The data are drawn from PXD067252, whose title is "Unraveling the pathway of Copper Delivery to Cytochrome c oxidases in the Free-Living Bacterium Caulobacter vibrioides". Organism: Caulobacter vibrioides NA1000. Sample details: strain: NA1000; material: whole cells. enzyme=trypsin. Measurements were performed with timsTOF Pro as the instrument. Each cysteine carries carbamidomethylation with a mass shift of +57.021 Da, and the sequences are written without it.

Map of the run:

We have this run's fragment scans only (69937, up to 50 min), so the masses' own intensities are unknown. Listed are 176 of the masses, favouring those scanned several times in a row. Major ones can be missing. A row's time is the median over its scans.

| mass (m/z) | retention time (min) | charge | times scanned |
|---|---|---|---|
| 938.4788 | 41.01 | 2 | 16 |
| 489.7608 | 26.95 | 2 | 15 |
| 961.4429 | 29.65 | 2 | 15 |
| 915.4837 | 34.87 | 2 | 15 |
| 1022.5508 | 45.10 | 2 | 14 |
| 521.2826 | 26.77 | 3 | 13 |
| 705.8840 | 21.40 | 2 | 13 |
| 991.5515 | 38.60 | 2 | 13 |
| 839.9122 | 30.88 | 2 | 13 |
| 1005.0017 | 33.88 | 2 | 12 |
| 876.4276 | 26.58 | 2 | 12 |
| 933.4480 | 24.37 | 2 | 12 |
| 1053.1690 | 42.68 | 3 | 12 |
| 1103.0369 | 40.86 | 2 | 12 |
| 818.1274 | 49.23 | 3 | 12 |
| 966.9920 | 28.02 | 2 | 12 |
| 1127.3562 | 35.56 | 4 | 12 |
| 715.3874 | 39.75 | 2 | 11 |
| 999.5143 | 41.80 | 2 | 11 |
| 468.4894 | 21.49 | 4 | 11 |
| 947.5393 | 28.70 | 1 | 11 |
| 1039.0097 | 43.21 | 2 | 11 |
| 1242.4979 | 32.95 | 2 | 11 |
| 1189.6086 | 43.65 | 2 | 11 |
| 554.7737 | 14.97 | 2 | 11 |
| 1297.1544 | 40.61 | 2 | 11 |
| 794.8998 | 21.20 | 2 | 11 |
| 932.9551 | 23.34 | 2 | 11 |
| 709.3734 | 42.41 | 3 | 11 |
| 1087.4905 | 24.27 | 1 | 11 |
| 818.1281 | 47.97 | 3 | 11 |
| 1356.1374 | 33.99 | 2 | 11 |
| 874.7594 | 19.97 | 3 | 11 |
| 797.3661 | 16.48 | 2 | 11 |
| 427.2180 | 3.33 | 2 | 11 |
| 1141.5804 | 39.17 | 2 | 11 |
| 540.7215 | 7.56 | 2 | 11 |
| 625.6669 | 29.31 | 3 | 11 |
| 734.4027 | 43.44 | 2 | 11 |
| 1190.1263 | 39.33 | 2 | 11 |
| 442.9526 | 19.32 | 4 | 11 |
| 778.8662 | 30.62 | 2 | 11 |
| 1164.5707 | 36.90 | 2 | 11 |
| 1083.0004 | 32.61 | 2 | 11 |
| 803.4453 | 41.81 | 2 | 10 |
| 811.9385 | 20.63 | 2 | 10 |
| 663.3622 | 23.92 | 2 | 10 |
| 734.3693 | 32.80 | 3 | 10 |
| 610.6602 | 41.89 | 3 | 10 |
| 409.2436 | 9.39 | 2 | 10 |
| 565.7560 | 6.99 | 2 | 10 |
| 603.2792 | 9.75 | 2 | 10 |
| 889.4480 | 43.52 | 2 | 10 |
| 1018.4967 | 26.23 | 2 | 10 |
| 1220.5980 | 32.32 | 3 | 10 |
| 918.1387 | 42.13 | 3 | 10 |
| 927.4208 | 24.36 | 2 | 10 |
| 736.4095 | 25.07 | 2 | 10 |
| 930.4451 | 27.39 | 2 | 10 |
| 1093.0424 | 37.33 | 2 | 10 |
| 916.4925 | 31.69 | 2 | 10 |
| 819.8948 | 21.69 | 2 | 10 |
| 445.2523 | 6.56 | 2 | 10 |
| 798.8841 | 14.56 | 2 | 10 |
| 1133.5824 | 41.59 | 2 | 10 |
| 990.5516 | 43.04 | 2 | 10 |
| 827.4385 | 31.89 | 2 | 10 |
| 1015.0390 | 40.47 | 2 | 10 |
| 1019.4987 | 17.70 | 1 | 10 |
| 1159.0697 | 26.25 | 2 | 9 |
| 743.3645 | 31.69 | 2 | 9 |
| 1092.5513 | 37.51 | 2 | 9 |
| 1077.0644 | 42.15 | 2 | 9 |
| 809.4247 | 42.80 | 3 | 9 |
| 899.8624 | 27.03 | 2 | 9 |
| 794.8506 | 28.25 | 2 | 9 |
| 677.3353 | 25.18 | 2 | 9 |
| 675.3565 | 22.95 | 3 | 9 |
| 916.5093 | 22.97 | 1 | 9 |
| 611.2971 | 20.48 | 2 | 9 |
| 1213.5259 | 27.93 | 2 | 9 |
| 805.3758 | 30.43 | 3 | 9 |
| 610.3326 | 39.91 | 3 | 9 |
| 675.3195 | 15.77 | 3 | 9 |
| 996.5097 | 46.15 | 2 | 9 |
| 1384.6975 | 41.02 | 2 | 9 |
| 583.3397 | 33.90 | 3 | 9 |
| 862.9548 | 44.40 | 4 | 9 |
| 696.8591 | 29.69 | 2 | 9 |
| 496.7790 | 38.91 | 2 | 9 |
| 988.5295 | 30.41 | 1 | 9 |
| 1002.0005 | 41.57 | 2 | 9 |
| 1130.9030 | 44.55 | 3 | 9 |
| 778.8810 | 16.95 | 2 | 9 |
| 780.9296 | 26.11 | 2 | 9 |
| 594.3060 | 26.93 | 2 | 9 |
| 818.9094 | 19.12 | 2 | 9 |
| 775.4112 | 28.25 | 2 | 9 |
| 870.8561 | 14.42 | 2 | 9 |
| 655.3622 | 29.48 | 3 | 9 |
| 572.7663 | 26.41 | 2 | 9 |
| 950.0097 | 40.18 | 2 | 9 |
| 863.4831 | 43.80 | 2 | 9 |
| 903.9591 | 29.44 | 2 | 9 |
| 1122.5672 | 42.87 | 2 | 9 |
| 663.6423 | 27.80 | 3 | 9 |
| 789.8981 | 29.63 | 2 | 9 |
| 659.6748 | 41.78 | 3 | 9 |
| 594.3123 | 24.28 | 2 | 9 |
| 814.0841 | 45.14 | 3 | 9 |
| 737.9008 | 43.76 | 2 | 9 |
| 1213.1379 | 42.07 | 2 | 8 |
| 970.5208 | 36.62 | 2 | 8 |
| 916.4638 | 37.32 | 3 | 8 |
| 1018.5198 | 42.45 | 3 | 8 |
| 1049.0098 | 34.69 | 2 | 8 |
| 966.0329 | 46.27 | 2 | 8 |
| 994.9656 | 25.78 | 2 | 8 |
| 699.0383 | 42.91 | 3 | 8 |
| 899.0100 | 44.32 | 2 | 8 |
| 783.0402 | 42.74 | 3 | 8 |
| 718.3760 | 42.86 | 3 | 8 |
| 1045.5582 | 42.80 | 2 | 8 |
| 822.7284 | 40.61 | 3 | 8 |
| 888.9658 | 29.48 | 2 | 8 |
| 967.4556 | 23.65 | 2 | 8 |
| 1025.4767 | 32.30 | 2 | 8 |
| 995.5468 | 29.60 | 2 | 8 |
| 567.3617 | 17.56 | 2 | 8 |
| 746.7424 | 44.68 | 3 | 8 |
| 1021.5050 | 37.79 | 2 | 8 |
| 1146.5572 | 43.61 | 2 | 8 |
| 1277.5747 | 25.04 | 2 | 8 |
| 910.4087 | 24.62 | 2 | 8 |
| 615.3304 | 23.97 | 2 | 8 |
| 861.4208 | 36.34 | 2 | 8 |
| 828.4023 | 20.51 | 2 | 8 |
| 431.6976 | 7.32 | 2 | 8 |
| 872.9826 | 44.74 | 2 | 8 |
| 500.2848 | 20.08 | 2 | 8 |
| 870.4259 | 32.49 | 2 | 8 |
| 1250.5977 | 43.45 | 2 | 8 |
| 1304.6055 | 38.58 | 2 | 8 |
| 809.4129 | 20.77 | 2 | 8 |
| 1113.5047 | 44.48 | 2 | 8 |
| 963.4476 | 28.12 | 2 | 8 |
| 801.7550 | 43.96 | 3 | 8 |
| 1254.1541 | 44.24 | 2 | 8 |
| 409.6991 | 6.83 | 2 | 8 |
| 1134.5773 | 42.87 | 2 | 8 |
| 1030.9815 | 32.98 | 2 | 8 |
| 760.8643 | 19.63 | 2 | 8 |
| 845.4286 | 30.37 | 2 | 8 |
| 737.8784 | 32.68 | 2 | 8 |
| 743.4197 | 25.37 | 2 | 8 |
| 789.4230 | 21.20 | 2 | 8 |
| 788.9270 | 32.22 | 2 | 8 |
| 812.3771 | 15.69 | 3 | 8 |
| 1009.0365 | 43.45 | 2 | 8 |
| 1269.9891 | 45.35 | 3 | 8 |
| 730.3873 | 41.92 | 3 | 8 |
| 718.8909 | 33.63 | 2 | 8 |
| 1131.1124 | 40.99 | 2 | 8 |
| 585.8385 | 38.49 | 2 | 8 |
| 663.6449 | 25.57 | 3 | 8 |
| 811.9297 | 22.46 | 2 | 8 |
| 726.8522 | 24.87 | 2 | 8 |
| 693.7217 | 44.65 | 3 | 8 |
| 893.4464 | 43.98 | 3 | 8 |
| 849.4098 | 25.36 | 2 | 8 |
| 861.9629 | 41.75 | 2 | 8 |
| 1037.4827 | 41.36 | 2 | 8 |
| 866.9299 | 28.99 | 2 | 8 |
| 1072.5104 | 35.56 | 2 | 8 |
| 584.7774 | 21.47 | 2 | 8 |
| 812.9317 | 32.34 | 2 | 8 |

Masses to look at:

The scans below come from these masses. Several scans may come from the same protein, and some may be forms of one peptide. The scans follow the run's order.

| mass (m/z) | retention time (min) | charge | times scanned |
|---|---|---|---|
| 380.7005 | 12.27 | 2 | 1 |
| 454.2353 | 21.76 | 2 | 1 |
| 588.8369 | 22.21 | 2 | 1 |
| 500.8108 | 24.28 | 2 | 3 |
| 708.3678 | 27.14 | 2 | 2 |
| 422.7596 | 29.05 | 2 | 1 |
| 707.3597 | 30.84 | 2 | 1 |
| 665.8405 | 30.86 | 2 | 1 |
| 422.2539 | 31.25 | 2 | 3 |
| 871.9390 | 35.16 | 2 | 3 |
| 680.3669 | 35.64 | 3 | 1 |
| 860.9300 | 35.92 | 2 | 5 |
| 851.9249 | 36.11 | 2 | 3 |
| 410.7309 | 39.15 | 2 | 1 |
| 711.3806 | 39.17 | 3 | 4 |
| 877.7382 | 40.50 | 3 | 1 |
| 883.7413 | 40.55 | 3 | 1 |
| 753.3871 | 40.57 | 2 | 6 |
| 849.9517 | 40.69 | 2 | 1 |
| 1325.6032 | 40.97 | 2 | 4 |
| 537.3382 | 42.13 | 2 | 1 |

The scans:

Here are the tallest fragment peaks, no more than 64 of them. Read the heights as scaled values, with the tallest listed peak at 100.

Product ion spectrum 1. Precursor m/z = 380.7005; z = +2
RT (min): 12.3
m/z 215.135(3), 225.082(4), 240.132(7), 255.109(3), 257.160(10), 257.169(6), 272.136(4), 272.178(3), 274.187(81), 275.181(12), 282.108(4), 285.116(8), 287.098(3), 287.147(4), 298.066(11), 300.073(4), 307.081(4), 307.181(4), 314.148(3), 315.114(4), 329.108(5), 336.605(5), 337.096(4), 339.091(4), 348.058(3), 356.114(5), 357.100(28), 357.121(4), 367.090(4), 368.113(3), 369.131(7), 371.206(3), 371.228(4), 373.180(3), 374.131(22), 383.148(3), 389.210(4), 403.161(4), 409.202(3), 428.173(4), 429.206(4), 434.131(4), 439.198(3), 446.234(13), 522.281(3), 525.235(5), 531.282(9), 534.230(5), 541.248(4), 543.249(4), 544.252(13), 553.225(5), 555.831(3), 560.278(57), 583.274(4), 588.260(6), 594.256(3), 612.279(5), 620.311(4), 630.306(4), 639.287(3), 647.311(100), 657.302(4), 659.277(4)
Possible identities:
- LSNGDVR, very high, 99%
Source protein: TonB-dependent receptor (CCNA_02910, A0A0H3CBS1)
Explained peaks: y2-NH3 at 257.160 | y2 at 274.187 | int(NGD) at 287.098 | y3-H2O at 371.206 | int(SNGD) at 374.131 | y3 at 389.210 | y4-NH3 at 429.206 | y4 at 446.234 | y5-NH3 at 543.249 | y5 at 560.278 | y6 at 647.311

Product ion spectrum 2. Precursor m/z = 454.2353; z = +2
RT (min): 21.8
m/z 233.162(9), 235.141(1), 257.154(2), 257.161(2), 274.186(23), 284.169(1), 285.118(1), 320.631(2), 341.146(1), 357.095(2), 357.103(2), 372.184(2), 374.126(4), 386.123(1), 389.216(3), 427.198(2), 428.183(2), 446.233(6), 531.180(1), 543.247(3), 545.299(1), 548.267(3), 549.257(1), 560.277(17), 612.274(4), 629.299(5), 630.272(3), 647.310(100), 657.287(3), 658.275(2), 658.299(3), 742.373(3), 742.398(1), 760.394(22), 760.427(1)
Relative to scan 1, the neutral mass is about 147.07 Da heavier. Recurring here: scan 1's y2, y3, y4, y5 and y6.
Possible identities:
- FLSNGDVR, very high, 99%
Source protein: TonB-dependent receptor (CCNA_02910, A0A0H3CBS1)
Explained peaks: a2 at 233.162 | y2-NH3 at 257.161 | y2 at 274.186 | y3-NH3 at 372.184 | y3 at 389.216 | y4 at 446.233 | y5-NH3 at 543.247 | y5 at 560.277 | y6-H2O at 629.299 | y6-NH3 at 630.272 | y6 at 647.310 | y7-H2O at 742.373 | y7 at 760.394

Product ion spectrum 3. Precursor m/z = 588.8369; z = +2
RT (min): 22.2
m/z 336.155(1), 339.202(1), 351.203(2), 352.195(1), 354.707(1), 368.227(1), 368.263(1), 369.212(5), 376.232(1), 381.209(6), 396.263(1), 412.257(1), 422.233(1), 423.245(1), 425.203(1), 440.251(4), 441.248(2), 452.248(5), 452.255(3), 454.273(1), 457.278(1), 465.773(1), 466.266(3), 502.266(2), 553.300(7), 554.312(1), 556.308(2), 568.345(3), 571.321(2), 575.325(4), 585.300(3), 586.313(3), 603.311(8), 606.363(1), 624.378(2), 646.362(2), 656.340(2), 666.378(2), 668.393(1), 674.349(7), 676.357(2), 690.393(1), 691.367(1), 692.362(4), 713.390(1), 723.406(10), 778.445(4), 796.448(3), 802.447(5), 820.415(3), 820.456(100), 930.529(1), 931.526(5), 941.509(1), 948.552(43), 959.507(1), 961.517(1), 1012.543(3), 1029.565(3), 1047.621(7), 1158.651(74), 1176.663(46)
Possible identities:
- EVKPGLTAYAK, very high, 99%
Source protein: TonB-dependent receptor (CCNA_02910, A0A0H3CBS1)
Explained peaks: int(TAY) at 336.155 | b3-H2O at 339.202 | int(PGLT) at 369.212 | y3 at 381.209 | int(KPGL) at 396.263 | int(PGLTA) at 440.251 | y4 at 452.248 | b4 at 454.273 | y9-H2O(2+) at 465.773 | y9-NH3(2+) at 466.266 | y5 at 553.300 | int(PGLTAY) at 603.311 | b6-H2O at 606.363 | b6 at 624.378 | y6 at 666.378 | y7 at 723.406 | b8-H2O at 778.445 | b8 at 796.448 | y8-H2O at 802.447 | y8 at 820.456 | y9-H2O at 930.529 | y9-NH3 at 931.526 | b9-H2O at 941.509 | y9 at 948.552 | b9 at 959.507 | b10-H2O at 1012.543 | y10 at 1047.621 | parent at 1176.663

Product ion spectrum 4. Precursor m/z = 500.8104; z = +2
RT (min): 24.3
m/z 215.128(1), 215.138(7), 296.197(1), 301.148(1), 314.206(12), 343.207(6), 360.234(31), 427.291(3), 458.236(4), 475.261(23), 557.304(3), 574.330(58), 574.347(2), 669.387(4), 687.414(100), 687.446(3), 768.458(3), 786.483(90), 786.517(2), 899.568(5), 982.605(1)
Possible identities:
- TLVLVDGKR, very high, 99%
Source protein: TonB-dependent receptor (CCNA_02910, A0A0H3CBS1)
Explained peaks: b2 at 215.138 | b3-H2O at 296.197 | int(DGK) at 301.148 | b3 at 314.206 | y3-NH3 at 343.207 | y3 at 360.234 | b4 at 427.291 | y4-NH3 at 458.236 | y4 at 475.261 | y5-NH3 at 557.304 | y5 at 574.330 | y6 at 687.414 | y7 at 786.483 | y8 at 899.568

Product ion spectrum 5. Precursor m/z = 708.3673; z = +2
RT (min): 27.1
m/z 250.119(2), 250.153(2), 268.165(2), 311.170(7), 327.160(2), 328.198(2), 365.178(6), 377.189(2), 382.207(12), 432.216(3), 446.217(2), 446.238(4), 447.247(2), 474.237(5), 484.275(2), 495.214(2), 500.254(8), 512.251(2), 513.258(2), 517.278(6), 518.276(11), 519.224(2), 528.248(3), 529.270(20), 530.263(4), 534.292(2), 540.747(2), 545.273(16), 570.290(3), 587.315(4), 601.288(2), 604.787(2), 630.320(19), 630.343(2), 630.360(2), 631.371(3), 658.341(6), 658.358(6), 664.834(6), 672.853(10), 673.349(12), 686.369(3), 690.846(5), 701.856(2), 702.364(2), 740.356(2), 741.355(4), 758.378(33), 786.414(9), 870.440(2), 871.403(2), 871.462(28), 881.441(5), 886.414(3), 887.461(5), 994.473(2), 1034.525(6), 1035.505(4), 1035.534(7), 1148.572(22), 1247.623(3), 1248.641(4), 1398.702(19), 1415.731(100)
Possible identities:
- APVNYIQTPQER, very high, 99%
Source protein: TonB-dependent receptor (CCNA_02910, A0A0H3CBS1)
Explained peaks: b3-H2O at 250.153 | b3 at 268.165 | int(PVN) at 311.170 | b4-NH3 at 365.178 | b4 at 382.207 | y3 at 432.216 | int(PVNY) at 474.237 | y4-NH3 at 512.251 | a5 at 517.278 | b5-NH3 at 528.248 | y4 at 529.270 | b5 at 545.273 | int(PVNYI) at 587.315 | y5 at 630.320 | a6 at 630.360 | b6 at 658.358 | y11(2+) at 672.853 | y11(2+) M+1 at 673.349 | y6-NH3 at 741.355 | y6 at 758.378 | b7 at 786.414 | b8-NH3 at 870.440 | y7 at 871.462 | b8 at 887.461 | y8 at 1034.525 | y8 M+1 at 1035.534 | y9 at 1148.572 | y10 at 1247.623 | parent at 1415.731

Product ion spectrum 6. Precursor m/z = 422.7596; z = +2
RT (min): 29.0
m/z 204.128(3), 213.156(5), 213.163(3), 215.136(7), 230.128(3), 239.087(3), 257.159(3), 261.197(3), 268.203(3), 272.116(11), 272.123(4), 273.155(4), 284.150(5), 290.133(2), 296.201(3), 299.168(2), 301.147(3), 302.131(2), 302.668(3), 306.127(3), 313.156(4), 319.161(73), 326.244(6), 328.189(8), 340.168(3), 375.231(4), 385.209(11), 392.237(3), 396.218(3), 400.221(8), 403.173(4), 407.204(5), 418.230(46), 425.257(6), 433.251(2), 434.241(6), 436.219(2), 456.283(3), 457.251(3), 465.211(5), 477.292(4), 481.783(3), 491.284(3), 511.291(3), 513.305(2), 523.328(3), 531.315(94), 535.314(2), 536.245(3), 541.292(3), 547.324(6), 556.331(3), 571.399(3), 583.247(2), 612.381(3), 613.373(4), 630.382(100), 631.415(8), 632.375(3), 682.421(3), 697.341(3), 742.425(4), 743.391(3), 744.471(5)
Compared with scan 4, this peptide measures about 156.10 Da lighter. Shared peaks include scan 4's b2. Moved by the same mass: that scan's y4 to 319.161 (y3 here), y5 to 418.230 (y4 here), y6 to 531.315 (y5 here), y7 to 630.382 (y6 here).
Possible identities:
- TLVLVDGK, high, 95%
Source protein: TonB-dependent receptor (CCNA_02910, A0A0H3CBS1)
Explained peaks: b2 at 215.136 | int(VDG) at 272.123 | y3-NH3 at 302.131 | y3 at 319.161 | int(LVL) at 326.244 | int(LVD) at 328.189 | int(LVDG) at 385.209 | y4-H2O at 400.221 | y4 at 418.230 | y5-H2O at 513.305 | y5 at 531.315 | y6 at 630.382

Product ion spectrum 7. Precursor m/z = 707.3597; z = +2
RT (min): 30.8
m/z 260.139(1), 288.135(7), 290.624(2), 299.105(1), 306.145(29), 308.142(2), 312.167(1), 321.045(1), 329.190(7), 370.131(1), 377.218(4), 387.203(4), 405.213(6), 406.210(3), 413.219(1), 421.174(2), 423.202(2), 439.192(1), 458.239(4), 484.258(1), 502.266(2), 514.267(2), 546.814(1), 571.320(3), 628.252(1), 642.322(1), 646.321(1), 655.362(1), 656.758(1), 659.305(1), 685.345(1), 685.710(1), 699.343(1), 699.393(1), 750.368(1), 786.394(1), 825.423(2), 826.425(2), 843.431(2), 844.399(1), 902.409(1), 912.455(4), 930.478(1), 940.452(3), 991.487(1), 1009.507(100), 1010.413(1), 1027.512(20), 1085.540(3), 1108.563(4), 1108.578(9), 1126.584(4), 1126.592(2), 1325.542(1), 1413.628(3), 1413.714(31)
Possible identities:
- TGFVPSGS(-18.01)GAIEPGR, moderate, 65%
- TGFVPS(-18.01)GSGAIEPGR, very low, 20%
- none of these, very low, 15%
Source protein: TonB-dependent receptor (CCNA_02910, A0A0H3CBS1)
Explained peaks for the leading candidate: b3-H2O at 288.135 | b3 at 306.145 | y3-NH3 at 312.167 | y3 at 329.190 | a4 at 377.218 | b4-H2O at 387.203 | b4 at 405.213 | y9(2+) at 413.219 | int(PSGS(-18.01)GA) at 439.192 | y4 at 458.239 | b5-H2O at 484.258 | b5 at 502.266 | y5 at 571.320 | b7 at 646.321 | y9 at 825.423 | y10 at 912.455 | y11 at 1009.507 | y12 at 1108.578 | parent at 1413.714

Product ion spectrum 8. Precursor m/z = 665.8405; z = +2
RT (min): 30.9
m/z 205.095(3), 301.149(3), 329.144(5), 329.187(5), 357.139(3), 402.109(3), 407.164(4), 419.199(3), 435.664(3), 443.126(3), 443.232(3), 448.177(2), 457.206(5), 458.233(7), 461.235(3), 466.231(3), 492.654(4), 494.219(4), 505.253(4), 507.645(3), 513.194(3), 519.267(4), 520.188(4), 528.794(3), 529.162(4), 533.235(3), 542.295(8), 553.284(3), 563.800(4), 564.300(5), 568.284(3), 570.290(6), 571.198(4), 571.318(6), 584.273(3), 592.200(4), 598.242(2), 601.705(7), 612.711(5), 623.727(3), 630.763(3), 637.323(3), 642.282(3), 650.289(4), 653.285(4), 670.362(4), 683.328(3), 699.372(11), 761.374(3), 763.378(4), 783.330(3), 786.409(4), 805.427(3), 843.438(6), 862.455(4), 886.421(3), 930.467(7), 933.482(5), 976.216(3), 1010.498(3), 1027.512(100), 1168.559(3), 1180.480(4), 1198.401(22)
Possible identities:
- GFVPSGSGAIEPGR, very high, 99%
Source protein: TonB-dependent receptor (CCNA_02910, A0A0H3CBS1)
Explained peaks: b2 at 205.095 | int(PSGS) at 329.144 | y3 at 329.187 | int(PSGSGA) at 457.206 | y4 at 458.233 | y11-H2O(2+) at 505.253 | y12(2+) at 563.800 | y12(2+) M+1 at 564.300 | y5 at 571.318 | y13(2+) at 637.323 | y7 at 699.372 | y8 at 786.409 | y9 at 843.438 | y10 at 930.467 | y11-NH3 at 1010.498 | y11 at 1027.512

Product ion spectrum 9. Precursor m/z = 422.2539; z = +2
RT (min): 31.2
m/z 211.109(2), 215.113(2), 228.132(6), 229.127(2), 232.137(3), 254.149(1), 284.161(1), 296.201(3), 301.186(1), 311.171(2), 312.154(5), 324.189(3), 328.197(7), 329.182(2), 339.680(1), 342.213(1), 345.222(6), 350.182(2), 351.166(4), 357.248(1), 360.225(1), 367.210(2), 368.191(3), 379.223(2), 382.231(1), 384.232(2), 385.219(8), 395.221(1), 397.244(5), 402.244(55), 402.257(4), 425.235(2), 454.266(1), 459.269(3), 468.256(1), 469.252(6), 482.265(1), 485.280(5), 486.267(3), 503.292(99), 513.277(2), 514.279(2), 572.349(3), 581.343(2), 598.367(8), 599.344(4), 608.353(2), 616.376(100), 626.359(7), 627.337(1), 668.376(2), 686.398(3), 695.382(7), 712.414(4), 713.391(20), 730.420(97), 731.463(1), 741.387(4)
Possible identities:
- INLTGLGR, very high, 99%
Source protein: TonB-dependent receptor (CCNA_02910, A0A0H3CBS1)
Explained peaks: b2-NH3 at 211.109 | y2-NH3 at 215.113 | b2 at 228.132 | y2 at 232.137 | int(NLT-H2O) at 311.171 | b3-NH3 at 324.189 | y3-NH3 at 328.197 | int(NLT) at 329.182 | y3 at 345.222 | y4-H2O at 384.232 | y4-NH3 at 385.219 | y4 at 402.244 | b4-NH3 at 425.235 | b5-NH3 at 482.265 | y5-H2O at 485.280 | y5-NH3 at 486.267 | y5 at 503.292 | y6-H2O at 598.367 | y6-NH3 at 599.344 | y6 at 616.376 | y7-H2O at 712.414 | y7-NH3 at 713.391 | y7 at 730.420

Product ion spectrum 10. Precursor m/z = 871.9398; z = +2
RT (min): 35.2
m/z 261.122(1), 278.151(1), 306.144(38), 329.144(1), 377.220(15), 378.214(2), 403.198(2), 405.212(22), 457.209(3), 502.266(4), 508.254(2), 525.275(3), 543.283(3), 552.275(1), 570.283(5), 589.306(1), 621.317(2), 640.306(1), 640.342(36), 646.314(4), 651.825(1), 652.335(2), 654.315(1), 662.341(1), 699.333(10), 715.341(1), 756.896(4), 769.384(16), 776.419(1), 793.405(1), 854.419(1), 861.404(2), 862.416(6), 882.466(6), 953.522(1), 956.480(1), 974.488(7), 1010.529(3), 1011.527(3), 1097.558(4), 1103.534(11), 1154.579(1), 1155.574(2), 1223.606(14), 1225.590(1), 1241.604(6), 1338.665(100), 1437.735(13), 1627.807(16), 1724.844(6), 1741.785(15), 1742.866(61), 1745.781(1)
Possible identities:
- TGFVPSGSGAIEPGRVDP, very high, 99%
Source protein: TonB-dependent receptor (CCNA_02910, A0A0H3CBS1)
Explained peaks: a3 at 278.151 | b3 at 306.144 | int(PSGS) at 329.144 | a4 at 377.220 | b4 at 405.212 | b5 at 502.266 | y5-H2O at 525.275 | y5 at 543.283 | b6 at 589.306 | y13(2+) at 621.317 | y6 at 640.342 | b7 at 646.314 | b8-H2O at 715.341 | b16(2+) at 756.896 | y7 at 769.384 | b10 at 861.404 | y8 at 882.466 | y9 at 953.522 | b11-H2O at 956.480 | b11 at 974.488 | y10 at 1010.529 | y10 M+1 at 1011.527 | y11 at 1097.558 | b12 at 1103.534 | y12 at 1154.579 | y13-H2O at 1223.606 | y13 at 1241.604 | y14 at 1338.665 | y15 at 1437.735 | b17 at 1627.807 | parent at 1742.866

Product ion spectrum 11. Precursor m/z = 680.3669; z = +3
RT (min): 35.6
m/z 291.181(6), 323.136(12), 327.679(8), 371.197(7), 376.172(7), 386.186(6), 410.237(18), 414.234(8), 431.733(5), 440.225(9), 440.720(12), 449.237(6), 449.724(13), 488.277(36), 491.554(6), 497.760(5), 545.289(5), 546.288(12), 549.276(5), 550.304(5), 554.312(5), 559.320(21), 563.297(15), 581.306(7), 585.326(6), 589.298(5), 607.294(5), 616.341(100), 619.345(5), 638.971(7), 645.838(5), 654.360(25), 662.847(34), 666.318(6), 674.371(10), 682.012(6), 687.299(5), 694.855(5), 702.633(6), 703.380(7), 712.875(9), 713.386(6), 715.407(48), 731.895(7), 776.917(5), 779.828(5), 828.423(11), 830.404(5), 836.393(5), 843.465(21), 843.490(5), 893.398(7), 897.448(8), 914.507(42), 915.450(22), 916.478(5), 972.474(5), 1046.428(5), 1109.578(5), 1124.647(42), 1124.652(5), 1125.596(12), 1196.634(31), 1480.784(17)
Possible identities:
- ARPDLTSSSPIAQVGAAELR, very high, 99%
Source protein: TonB-dependent receptor (CCNA_02910, A0A0H3CBS1)
Explained peaks: b6(2+) at 327.679 | b7(2+) at 371.197 | int(PIAQ) at 410.237 | b4 at 440.225 | y9-NH3(2+) at 449.237 | b9-NH3(2+) at 449.724 | y4 at 488.277 | b10-H2O(2+) at 497.760 | y11-NH3(2+) at 554.312 | y5 at 559.320 | b11(2+) at 563.297 | y6 at 616.341 | b6 at 654.360 | b13(2+) at 662.847 | parent-H2O(3+) at 674.371 | b14-H2O(2+) at 703.380 | y7 at 715.407 | b15-H2O(2+) at 731.895 | b8 at 828.423 | y8 at 843.465 | b9-H2O at 897.448 | y9 at 914.507 | b9 at 915.450 | y11 at 1124.647 | b11 at 1125.596 | b12 at 1196.634 | b15 at 1480.784

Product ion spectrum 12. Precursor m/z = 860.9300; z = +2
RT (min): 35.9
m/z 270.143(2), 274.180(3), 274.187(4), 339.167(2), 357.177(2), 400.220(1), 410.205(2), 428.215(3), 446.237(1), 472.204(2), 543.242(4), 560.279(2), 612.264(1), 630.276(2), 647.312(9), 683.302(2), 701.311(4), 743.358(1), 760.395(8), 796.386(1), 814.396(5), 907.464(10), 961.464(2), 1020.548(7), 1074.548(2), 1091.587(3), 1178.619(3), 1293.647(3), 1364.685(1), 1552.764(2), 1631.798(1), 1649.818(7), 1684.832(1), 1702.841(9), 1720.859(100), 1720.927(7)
Compared with scan 2, this peptide measures about 813.39 Da heavier. Recurring here: that scan's y2, y4, y5, y6 and y7.
Possible identities:
- APTSADSALFLSNGDVR, very high, 99%
Source protein: TonB-dependent receptor (CCNA_02910, A0A0H3CBS1)
Explained peaks: b3 at 270.143 | y2 at 274.187 | b4-H2O at 339.167 | b4 at 357.177 | a5 at 400.220 | b5-H2O at 410.205 | b5 at 428.215 | y4 at 446.237 | int(PTSAD) at 472.204 | b6 at 543.242 | y5 at 560.279 | b7-H2O at 612.264 | b7 at 630.276 | y6 at 647.312 | b8-H2O at 683.302 | b8 at 701.311 | y7 at 760.395 | b9-H2O at 796.386 | b9 at 814.396 | y8 at 907.464 | b10 at 961.464 | y9 at 1020.548 | b11 at 1074.548 | y10 at 1091.587 | y11 at 1178.619 | y12 at 1293.647 | y13 at 1364.685 | y15 at 1552.764 | y16-H2O at 1631.798 | y16 at 1649.818 | parent at 1720.859

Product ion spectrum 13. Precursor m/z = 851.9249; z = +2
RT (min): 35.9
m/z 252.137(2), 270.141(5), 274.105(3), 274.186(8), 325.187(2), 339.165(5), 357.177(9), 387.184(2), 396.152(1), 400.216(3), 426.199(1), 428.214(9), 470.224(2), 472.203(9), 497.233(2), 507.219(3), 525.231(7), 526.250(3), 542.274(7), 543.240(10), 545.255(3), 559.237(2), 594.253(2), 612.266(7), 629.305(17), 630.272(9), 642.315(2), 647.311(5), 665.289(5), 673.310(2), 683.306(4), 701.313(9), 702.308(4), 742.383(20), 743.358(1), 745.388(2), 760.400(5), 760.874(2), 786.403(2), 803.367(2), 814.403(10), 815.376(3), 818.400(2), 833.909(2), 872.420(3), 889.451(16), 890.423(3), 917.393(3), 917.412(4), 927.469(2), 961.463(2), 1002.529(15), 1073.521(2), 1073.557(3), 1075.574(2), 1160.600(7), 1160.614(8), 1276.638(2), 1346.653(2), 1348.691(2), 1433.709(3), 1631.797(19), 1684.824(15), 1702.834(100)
Compared with scan 12, this peptide measures about 18.01 Da lighter. Recurring here: that scan's b4, b5, b6, b7, b8, b9, b10 and y2. Moved by the same mass: that scan's y5 to 542.274, y6 to 629.305, y7 to 742.383, y8 to 889.451, y9 to 1002.529.
Possible identities:
- APTSADSALFLSNGD(-18.01)VR, moderate, 75%
- APTSADSALFLS(-18.01)NGDVR, very low, 10%
- none of these, very low, 15%
Source protein: TonB-dependent receptor (CCNA_02910, A0A0H3CBS1)
Explained peaks for the leading candidate: b3-H2O at 252.137 | b3 at 270.141 | int(SAD) at 274.105 | y2 at 274.186 | b4-H2O at 339.165 | b4 at 357.177 | a5 at 400.216 | b5 at 428.214 | int(PTSAD) at 472.203 | b6-H2O at 525.231 | y5 at 542.274 | b6 at 543.240 | int(PTSADS) at 559.237 | b7-H2O at 612.266 | y6 at 629.305 | b7 at 630.272 | a8 at 673.310 | b8-H2O at 683.306 | b8 at 701.313 | y7 at 742.383 | a9 at 786.403 | b9 at 814.403 | y8-NH3 at 872.420 | y8 at 889.451 | b10 at 961.463 | y9 at 1002.529 | y10 at 1073.557 | y11 at 1160.600 | y13 at 1346.653 | y14 at 1433.709 | y16 at 1631.797 | parent at 1702.834

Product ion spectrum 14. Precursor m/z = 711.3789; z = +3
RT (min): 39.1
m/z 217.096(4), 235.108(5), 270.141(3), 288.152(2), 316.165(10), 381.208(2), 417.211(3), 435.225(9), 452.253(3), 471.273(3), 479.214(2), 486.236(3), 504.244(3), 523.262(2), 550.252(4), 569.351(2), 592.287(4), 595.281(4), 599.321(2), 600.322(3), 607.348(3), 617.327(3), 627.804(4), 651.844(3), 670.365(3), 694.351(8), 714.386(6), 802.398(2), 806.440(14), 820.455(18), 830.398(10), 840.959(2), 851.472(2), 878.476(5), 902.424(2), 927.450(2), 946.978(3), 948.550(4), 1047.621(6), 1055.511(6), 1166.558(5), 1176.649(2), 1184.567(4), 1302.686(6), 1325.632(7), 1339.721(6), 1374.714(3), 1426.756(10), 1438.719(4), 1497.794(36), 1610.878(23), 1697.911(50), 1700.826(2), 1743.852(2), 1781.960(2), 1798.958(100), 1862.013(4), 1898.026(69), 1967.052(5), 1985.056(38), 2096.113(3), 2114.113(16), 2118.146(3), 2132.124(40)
Compared with scan 3, the neutral mass is about 955.46 Da heavier. Shared peaks include scan 3's y4, y8, y9 and y10.
Possible identities:
- FSVTSLASYEVKPGLTAYAK, very high, 99%
Source protein: TonB-dependent receptor (CCNA_02910, A0A0H3CBS1)
Explained peaks: b2-H2O at 217.096 | b2 at 235.108 | b3-H2O at 316.165 | b4-H2O at 417.211 | b4 at 435.225 | y4 at 452.253 | int(SYEV) at 479.214 | b5-H2O at 504.244 | y17(3+) at 600.322 | b6-H2O at 617.327 | y12(2+) at 670.365 | y8 at 820.455 | y9 at 948.550 | y10 at 1047.621 | y12 at 1339.721 | y13 at 1426.756 | y14 at 1497.794 | y15 at 1610.878 | y16 at 1697.911 | y17 at 1798.958 | y18 at 1898.026 | y19-H2O at 1967.052 | y19 at 1985.056 | parent at 2132.124
Likely also present: WGRPEGFPQQAALVDFTGR [z=3] - y5 at 595.281 | y6 at 694.351 | b7 at 830.398 | y8 at 878.476 | b8 at 927.450 | b9 at 1055.511 | y12 at 1302.686 | b12 at 1325.632 | b13 at 1438.719

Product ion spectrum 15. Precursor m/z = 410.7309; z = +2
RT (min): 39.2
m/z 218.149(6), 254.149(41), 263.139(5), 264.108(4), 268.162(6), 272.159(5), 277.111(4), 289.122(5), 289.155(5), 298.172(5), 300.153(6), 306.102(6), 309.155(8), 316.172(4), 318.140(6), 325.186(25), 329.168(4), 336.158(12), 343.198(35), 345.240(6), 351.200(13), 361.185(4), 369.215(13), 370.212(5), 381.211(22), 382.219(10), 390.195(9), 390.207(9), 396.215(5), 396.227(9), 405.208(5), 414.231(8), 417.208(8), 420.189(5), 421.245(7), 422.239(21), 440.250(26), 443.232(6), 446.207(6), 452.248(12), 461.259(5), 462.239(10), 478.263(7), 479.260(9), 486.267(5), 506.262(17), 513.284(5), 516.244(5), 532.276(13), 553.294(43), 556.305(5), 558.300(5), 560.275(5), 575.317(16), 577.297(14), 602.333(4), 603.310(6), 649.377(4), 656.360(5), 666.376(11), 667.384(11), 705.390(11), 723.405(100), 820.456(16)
Compared with scan 3, this peptide measures about 356.21 Da lighter. Recurring here: that scan's y3, y4, y5, y6 and y7. Shifted by that mass: scan 3's b6 to 268.162 (b3 here), b9 to 603.310 (b6 here).
Possible identities:
- PGLTAYAK, very high, 99%
Source protein: TonB-dependent receptor (CCNA_02910, A0A0H3CBS1)
Explained peaks: y2 at 218.149 | int(GLT-H2O) at 254.149 | b3 at 268.162 | int(GLT) at 272.159 | int(GLTA) at 343.198 | b4-H2O at 351.200 | b4 at 369.215 | y3 at 381.211 | b5-H2O at 422.239 | b5 at 440.250 | y4 at 452.248 | y5 at 553.294 | a6 at 575.317 | b6 at 603.310 | y6 at 666.376 | y7-H2O at 705.390 | y7 at 723.405 | parent at 820.456

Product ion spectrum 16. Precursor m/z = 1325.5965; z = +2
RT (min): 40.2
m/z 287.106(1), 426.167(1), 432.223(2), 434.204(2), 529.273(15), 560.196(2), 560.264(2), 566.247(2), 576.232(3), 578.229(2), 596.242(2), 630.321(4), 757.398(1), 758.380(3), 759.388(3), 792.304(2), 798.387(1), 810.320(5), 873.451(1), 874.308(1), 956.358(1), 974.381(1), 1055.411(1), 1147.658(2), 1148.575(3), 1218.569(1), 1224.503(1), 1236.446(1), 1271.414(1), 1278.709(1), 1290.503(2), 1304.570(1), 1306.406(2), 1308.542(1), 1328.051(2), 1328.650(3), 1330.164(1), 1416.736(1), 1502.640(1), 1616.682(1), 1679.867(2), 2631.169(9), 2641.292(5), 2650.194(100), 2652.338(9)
Possible identities:
- YDDTVDTYN(+0.98)FAPVNYIQTPQER, very low, 15%
- YDDTVDTYNFAPVN(+0.98)YIQTPQER, very low, 10%
- none of these, moderate, 75%
Source protein: TonB-dependent receptor (CCNA_02910, A0A0H3CBS1), if the peptide is right
Explained peaks for the leading candidate: y3 at 432.223 | y4 at 529.273 | b5-H2O at 576.232 | y5 at 630.321 | y6 at 758.380 | b7-H2O at 792.304 | b7 at 810.320 | y9 at 1148.575 | b13 at 1502.640 | b14 at 1616.682 | parent at 2650.194

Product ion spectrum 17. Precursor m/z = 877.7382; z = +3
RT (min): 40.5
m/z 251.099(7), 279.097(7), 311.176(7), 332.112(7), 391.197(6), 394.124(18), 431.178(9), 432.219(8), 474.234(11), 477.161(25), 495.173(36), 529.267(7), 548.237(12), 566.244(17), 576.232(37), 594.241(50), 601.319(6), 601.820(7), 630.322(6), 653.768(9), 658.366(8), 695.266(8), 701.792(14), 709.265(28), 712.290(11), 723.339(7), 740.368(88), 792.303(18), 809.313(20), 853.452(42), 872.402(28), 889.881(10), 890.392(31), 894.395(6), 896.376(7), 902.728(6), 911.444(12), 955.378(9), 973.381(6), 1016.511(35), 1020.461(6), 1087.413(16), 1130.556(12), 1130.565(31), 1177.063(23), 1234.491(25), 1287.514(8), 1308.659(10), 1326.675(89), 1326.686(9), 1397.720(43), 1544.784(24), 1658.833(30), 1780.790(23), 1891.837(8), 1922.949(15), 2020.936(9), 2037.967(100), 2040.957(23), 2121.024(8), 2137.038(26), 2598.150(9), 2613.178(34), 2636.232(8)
Possible identities:
- YDDTVDTYNFAPVNYIQT(-18.01)PQER, low, 60%
- none of these, low, 40%
Source protein: TonB-dependent receptor (CCNA_02910, A0A0H3CBS1), if the peptide is right
Explained peaks: a2 at 251.099 | b2 at 279.097 | int(NYI) at 391.197 | b3 at 394.124 | int(DDTV) at 431.178 | y3 at 432.219 | int(PVNY) at 474.234 | b4-H2O at 477.161 | b4 at 495.173 | y4 at 529.267 | a5 at 566.244 | b5-H2O at 576.232 | b5 at 594.241 | b6 at 709.265 | y6-NH3 at 723.339 | y6 at 740.368 | b7-H2O at 792.303 | y7 at 853.452 | y15(2+) at 911.444 | b8-H2O at 955.378 | b8 at 973.381 | y8 at 1016.511 | b9 at 1087.413 | y9 at 1130.556 | y20(2+) at 1177.063 | b10 at 1234.491 | b11-H2O at 1287.514 | y11-H2O at 1308.659 | y11 at 1326.675 | y12 at 1397.720 | y13 at 1544.784 | y14 at 1658.833 | b16 at 1891.837 | y16 at 1922.949 | y17-NH3 at 2020.936 | y17 at 2037.967 | y18 at 2137.038

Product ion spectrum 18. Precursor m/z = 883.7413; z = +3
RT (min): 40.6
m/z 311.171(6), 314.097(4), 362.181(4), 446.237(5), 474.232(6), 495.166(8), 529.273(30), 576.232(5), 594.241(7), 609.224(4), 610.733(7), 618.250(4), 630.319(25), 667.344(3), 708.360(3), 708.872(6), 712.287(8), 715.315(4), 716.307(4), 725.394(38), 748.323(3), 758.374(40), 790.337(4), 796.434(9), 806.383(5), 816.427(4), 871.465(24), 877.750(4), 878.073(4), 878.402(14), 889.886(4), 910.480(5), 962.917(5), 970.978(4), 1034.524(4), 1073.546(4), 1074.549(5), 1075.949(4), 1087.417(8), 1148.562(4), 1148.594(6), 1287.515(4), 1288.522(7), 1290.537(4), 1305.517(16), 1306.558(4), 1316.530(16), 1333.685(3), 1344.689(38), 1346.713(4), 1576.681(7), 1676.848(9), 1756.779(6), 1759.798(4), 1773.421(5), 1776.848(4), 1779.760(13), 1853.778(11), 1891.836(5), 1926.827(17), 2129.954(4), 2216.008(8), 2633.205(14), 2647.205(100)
Compared with scan 5, the neutral mass is about 1233.48 Da heavier. Shared peaks include scan 5's y4, y5, y6, y7, y8 and y9. Moved by the same mass: scan 5's b6 to 1891.836 (b16 here).
Possible identities:
- YDDTVDTYNFAPVNYIQTPQER, very high, 99%
Source protein: TonB-dependent receptor (CCNA_02910, A0A0H3CBS1)
Explained peaks: int(PVN) at 311.171 | int(PVNY) at 474.232 | b4 at 495.166 | y4 at 529.273 | b5-H2O at 576.232 | b5 at 594.241 | y5 at 630.319 | y12(2+) at 708.360 | y6 at 758.374 | y7 at 871.465 | parent-NH3(3+) at 878.073 | y16(2+) at 970.978 | y8 at 1034.524 | b9 at 1087.417 | y9 at 1148.562 | b11-H2O at 1287.515 | b11 at 1305.517 | y11 at 1344.689 | y14 at 1676.848 | b16 at 1891.836

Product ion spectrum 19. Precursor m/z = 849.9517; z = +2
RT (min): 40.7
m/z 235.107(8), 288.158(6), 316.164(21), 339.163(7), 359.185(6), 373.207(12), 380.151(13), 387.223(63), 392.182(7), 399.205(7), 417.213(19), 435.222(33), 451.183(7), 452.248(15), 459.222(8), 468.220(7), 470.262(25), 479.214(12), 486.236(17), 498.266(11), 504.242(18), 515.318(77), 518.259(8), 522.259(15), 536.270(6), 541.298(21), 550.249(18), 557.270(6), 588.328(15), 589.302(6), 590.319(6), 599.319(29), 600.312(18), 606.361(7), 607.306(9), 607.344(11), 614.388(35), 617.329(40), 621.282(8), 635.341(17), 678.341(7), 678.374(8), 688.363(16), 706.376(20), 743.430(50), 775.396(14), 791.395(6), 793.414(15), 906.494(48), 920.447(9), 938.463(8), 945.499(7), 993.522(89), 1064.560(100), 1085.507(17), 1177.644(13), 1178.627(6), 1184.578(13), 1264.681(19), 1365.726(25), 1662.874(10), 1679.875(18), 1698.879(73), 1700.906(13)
Against scan 14, the neutral mass is about 433.23 Da lighter. Recurring here: scan 14's b2 and b4. Moved by the same mass: that scan's y8 to 387.223 (y4 here), y9 to 515.318 (y5 here), y10 to 614.388 (y6 here), y12 to 906.494 (y8 here), y13 to 993.522 (y9 here).
Possible identities:
- FSVTSLASYEVKPGLT, very high, 99%
Source protein: TonB-dependent receptor (CCNA_02910, A0A0H3CBS1)
Explained peaks: b2 at 235.107 | int(SVT) at 288.158 | b3-H2O at 316.164 | int(TSLA) at 373.207 | y4 at 387.223 | int(YEV) at 392.182 | b4-H2O at 417.213 | b4 at 435.222 | int(ASYE) at 451.183 | int(SYEV) at 479.214 | b5-H2O at 504.242 | y5 at 515.318 | b5 at 522.259 | a6 at 607.344 | y6 at 614.388 | b6-H2O at 617.329 | b6 at 635.341 | b7-H2O at 688.363 | b7 at 706.376 | y7 at 743.430 | b8-H2O at 775.396 | b8 at 793.414 | y8 at 906.494 | b9-H2O at 938.463 | y9 at 993.522 | y10 at 1064.560 | b10 at 1085.507 | y11 at 1177.644 | b11 at 1184.578 | y12 at 1264.681 | y13 at 1365.726

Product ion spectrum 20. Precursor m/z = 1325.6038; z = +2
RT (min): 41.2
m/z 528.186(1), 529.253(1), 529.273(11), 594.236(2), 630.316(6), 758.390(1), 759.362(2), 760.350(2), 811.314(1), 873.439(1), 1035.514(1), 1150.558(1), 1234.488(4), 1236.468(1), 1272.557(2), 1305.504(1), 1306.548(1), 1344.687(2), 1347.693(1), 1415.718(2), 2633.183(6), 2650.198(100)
Possible identities:
- YDDTVDTYNFAPVNYIQTPQER picked at isotope +1, high, 85%
- none of these, very low, 15%
Source protein: TonB-dependent receptor (CCNA_02910, A0A0H3CBS1)
Explained peaks: y4 at 529.273 | b5 at 594.236 | y5 at 630.316 | y6 at 758.390 | b10 at 1234.488 | b11 at 1305.504 | y11 at 1344.687 | y12 at 1415.718

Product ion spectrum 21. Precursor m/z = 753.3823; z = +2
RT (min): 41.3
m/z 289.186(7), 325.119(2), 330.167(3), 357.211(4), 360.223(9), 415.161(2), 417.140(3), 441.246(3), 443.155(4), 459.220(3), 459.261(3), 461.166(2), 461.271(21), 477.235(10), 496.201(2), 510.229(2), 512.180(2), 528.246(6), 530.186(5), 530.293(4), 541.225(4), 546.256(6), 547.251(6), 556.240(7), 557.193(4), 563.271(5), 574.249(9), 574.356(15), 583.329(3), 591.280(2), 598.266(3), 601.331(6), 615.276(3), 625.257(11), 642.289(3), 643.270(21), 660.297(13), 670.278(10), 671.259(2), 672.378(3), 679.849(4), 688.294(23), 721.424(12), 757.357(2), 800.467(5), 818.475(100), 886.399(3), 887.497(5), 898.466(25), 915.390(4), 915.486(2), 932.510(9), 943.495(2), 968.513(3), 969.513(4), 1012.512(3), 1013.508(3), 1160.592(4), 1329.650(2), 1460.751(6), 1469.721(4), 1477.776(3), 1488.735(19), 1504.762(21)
Possible identities:
- FTLDN(-17.03)NPFLTAAAK, low, 60%
- FTLDNN(-17.03)PFLTAAAK, very low, 15%
- none of these, very low, 25%
Source protein: TonB-dependent receptor (CCNA_02910, A0A0H3CBS1), if the peptide is right
Explained peaks for the leading candidate: y3 at 289.186 | int(TLD) at 330.167 | int(LTAA) at 357.211 | y4 at 360.223 | b4-H2O at 459.220 | int(PFLT) at 459.261 | y5 at 461.271 | b4 at 477.235 | int(PFLTA) at 530.293 | a5 at 546.256 | b5-H2O at 556.240 | b5 at 574.249 | y6 at 574.356 | int(PFLTAA) at 601.331 | a6 at 660.297 | b6-H2O at 670.278 | b6-NH3 at 671.259 | y13(2+) at 679.849 | b6 at 688.294 | y7 at 721.424 | y8-H2O at 800.467 | y8 at 818.475 | b8-NH3 at 915.390 | y9-NH3 at 915.486 | y9 at 932.510 | y10-NH3 at 1012.512 | y10-NH3 M+1 at 1013.508

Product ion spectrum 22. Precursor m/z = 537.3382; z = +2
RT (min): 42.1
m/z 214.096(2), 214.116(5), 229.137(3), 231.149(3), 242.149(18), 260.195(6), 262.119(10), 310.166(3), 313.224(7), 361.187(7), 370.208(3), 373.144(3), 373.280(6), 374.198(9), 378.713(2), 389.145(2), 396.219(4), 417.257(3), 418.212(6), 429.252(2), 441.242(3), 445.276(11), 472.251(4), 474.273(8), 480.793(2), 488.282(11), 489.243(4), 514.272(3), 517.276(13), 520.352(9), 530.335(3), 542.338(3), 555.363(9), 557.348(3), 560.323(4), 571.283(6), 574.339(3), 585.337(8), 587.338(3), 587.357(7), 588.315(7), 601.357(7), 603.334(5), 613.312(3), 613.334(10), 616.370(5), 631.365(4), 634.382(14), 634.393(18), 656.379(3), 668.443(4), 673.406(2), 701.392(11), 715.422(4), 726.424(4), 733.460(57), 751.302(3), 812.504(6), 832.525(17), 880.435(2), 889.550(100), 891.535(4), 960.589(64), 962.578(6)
Possible identities:
- IAGVVNFILK, very high, 99%
Source protein: TonB-dependent receptor (CCNA_02910, A0A0H3CBS1)
Explained peaks: int(VN) at 214.116 | b3 at 242.149 | y2 at 260.195 | int(NF) at 262.119 | int(VNF) at 361.187 | int(GVVN) at 370.208 | y3 at 373.280 | y8(2+) at 445.276 | int(VNFI) at 474.273 | y9(2+) at 480.793 | int(NFIL) at 488.282 | y4 at 520.352 | y5 at 634.393 | b7 at 701.392 | y6 at 733.460 | y7 at 832.525 | y8 at 889.550 | y9 at 960.589

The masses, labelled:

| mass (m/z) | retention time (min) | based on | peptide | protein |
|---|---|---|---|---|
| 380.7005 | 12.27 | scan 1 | LSNGDVR | TonB-dependent receptor (A0A0H3CBS1) |
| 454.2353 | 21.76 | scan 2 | FLSNGDVR | TonB-dependent receptor (A0A0H3CBS1) |
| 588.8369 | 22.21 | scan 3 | EVKPGLTAYAK | TonB-dependent receptor (A0A0H3CBS1) |
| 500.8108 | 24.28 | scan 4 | TLVLVDGKR | TonB-dependent receptor (A0A0H3CBS1) |
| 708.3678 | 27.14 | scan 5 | APVNYIQTPQER | TonB-dependent receptor (A0A0H3CBS1) |
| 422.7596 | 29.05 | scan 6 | TLVLVDGK | TonB-dependent receptor (A0A0H3CBS1) |
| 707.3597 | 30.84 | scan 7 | TGFVPSGS(-18.01)GAIEPGR (site uncertain) | TonB-dependent receptor (A0A0H3CBS1) |
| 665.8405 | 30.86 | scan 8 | GFVPSGSGAIEPGR | TonB-dependent receptor (A0A0H3CBS1) |
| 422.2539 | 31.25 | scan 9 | INLTGLGR | TonB-dependent receptor (A0A0H3CBS1) |
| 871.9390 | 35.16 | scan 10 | TGFVPSGSGAIEPGRVDP | TonB-dependent receptor (A0A0H3CBS1) |
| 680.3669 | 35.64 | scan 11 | ARPDLTSSSPIAQVGAAELR | TonB-dependent receptor (A0A0H3CBS1) |
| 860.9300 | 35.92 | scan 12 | APTSADSALFLSNGDVR | TonB-dependent receptor (A0A0H3CBS1) |
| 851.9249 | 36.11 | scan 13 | APTSADSALFLSNGD(-18.01)VR (site uncertain) | TonB-dependent receptor (A0A0H3CBS1) |
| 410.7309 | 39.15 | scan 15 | PGLTAYAK | TonB-dependent receptor (A0A0H3CBS1) |
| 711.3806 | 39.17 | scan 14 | FSVTSLASYEVKPGLTAYAK | TonB-dependent receptor (A0A0H3CBS1) |
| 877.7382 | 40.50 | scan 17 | YDDTVDTYNFAPVNYIQT(-18.01)PQER (uncertain) | TonB-dependent receptor (A0A0H3CBS1), if the peptide is right |
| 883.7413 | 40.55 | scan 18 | YDDTVDTYNFAPVNYIQTPQER | TonB-dependent receptor (A0A0H3CBS1) |
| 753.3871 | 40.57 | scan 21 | FTLDN(-17.03)NPFLTAAAK (uncertain) | TonB-dependent receptor (A0A0H3CBS1), if the peptide is right |
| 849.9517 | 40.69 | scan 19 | FSVTSLASYEVKPGLT | TonB-dependent receptor (A0A0H3CBS1) |
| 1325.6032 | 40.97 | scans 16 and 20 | YDDTVDTYNFAPVNYIQTPQER picked at isotope +1 | TonB-dependent receptor (A0A0H3CBS1) |
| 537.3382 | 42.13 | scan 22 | IAGVVNFILK | TonB-dependent receptor (A0A0H3CBS1) |

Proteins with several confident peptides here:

- Scans 1, 2, 3, 4, 5, 6, 7, 8, 9, 10, 11, 12, 13, 14, 15, 18, 19, 20 and 22: 17 peptides of TonB-dependent receptor (CCNA_02910, A0A0H3CBS1). These scans cover residues 49-68, 113-121, 160-169, 241-258, 265-289 and 291-332 of its 979 residues. Scans 16, 17 and 21 may belong here too.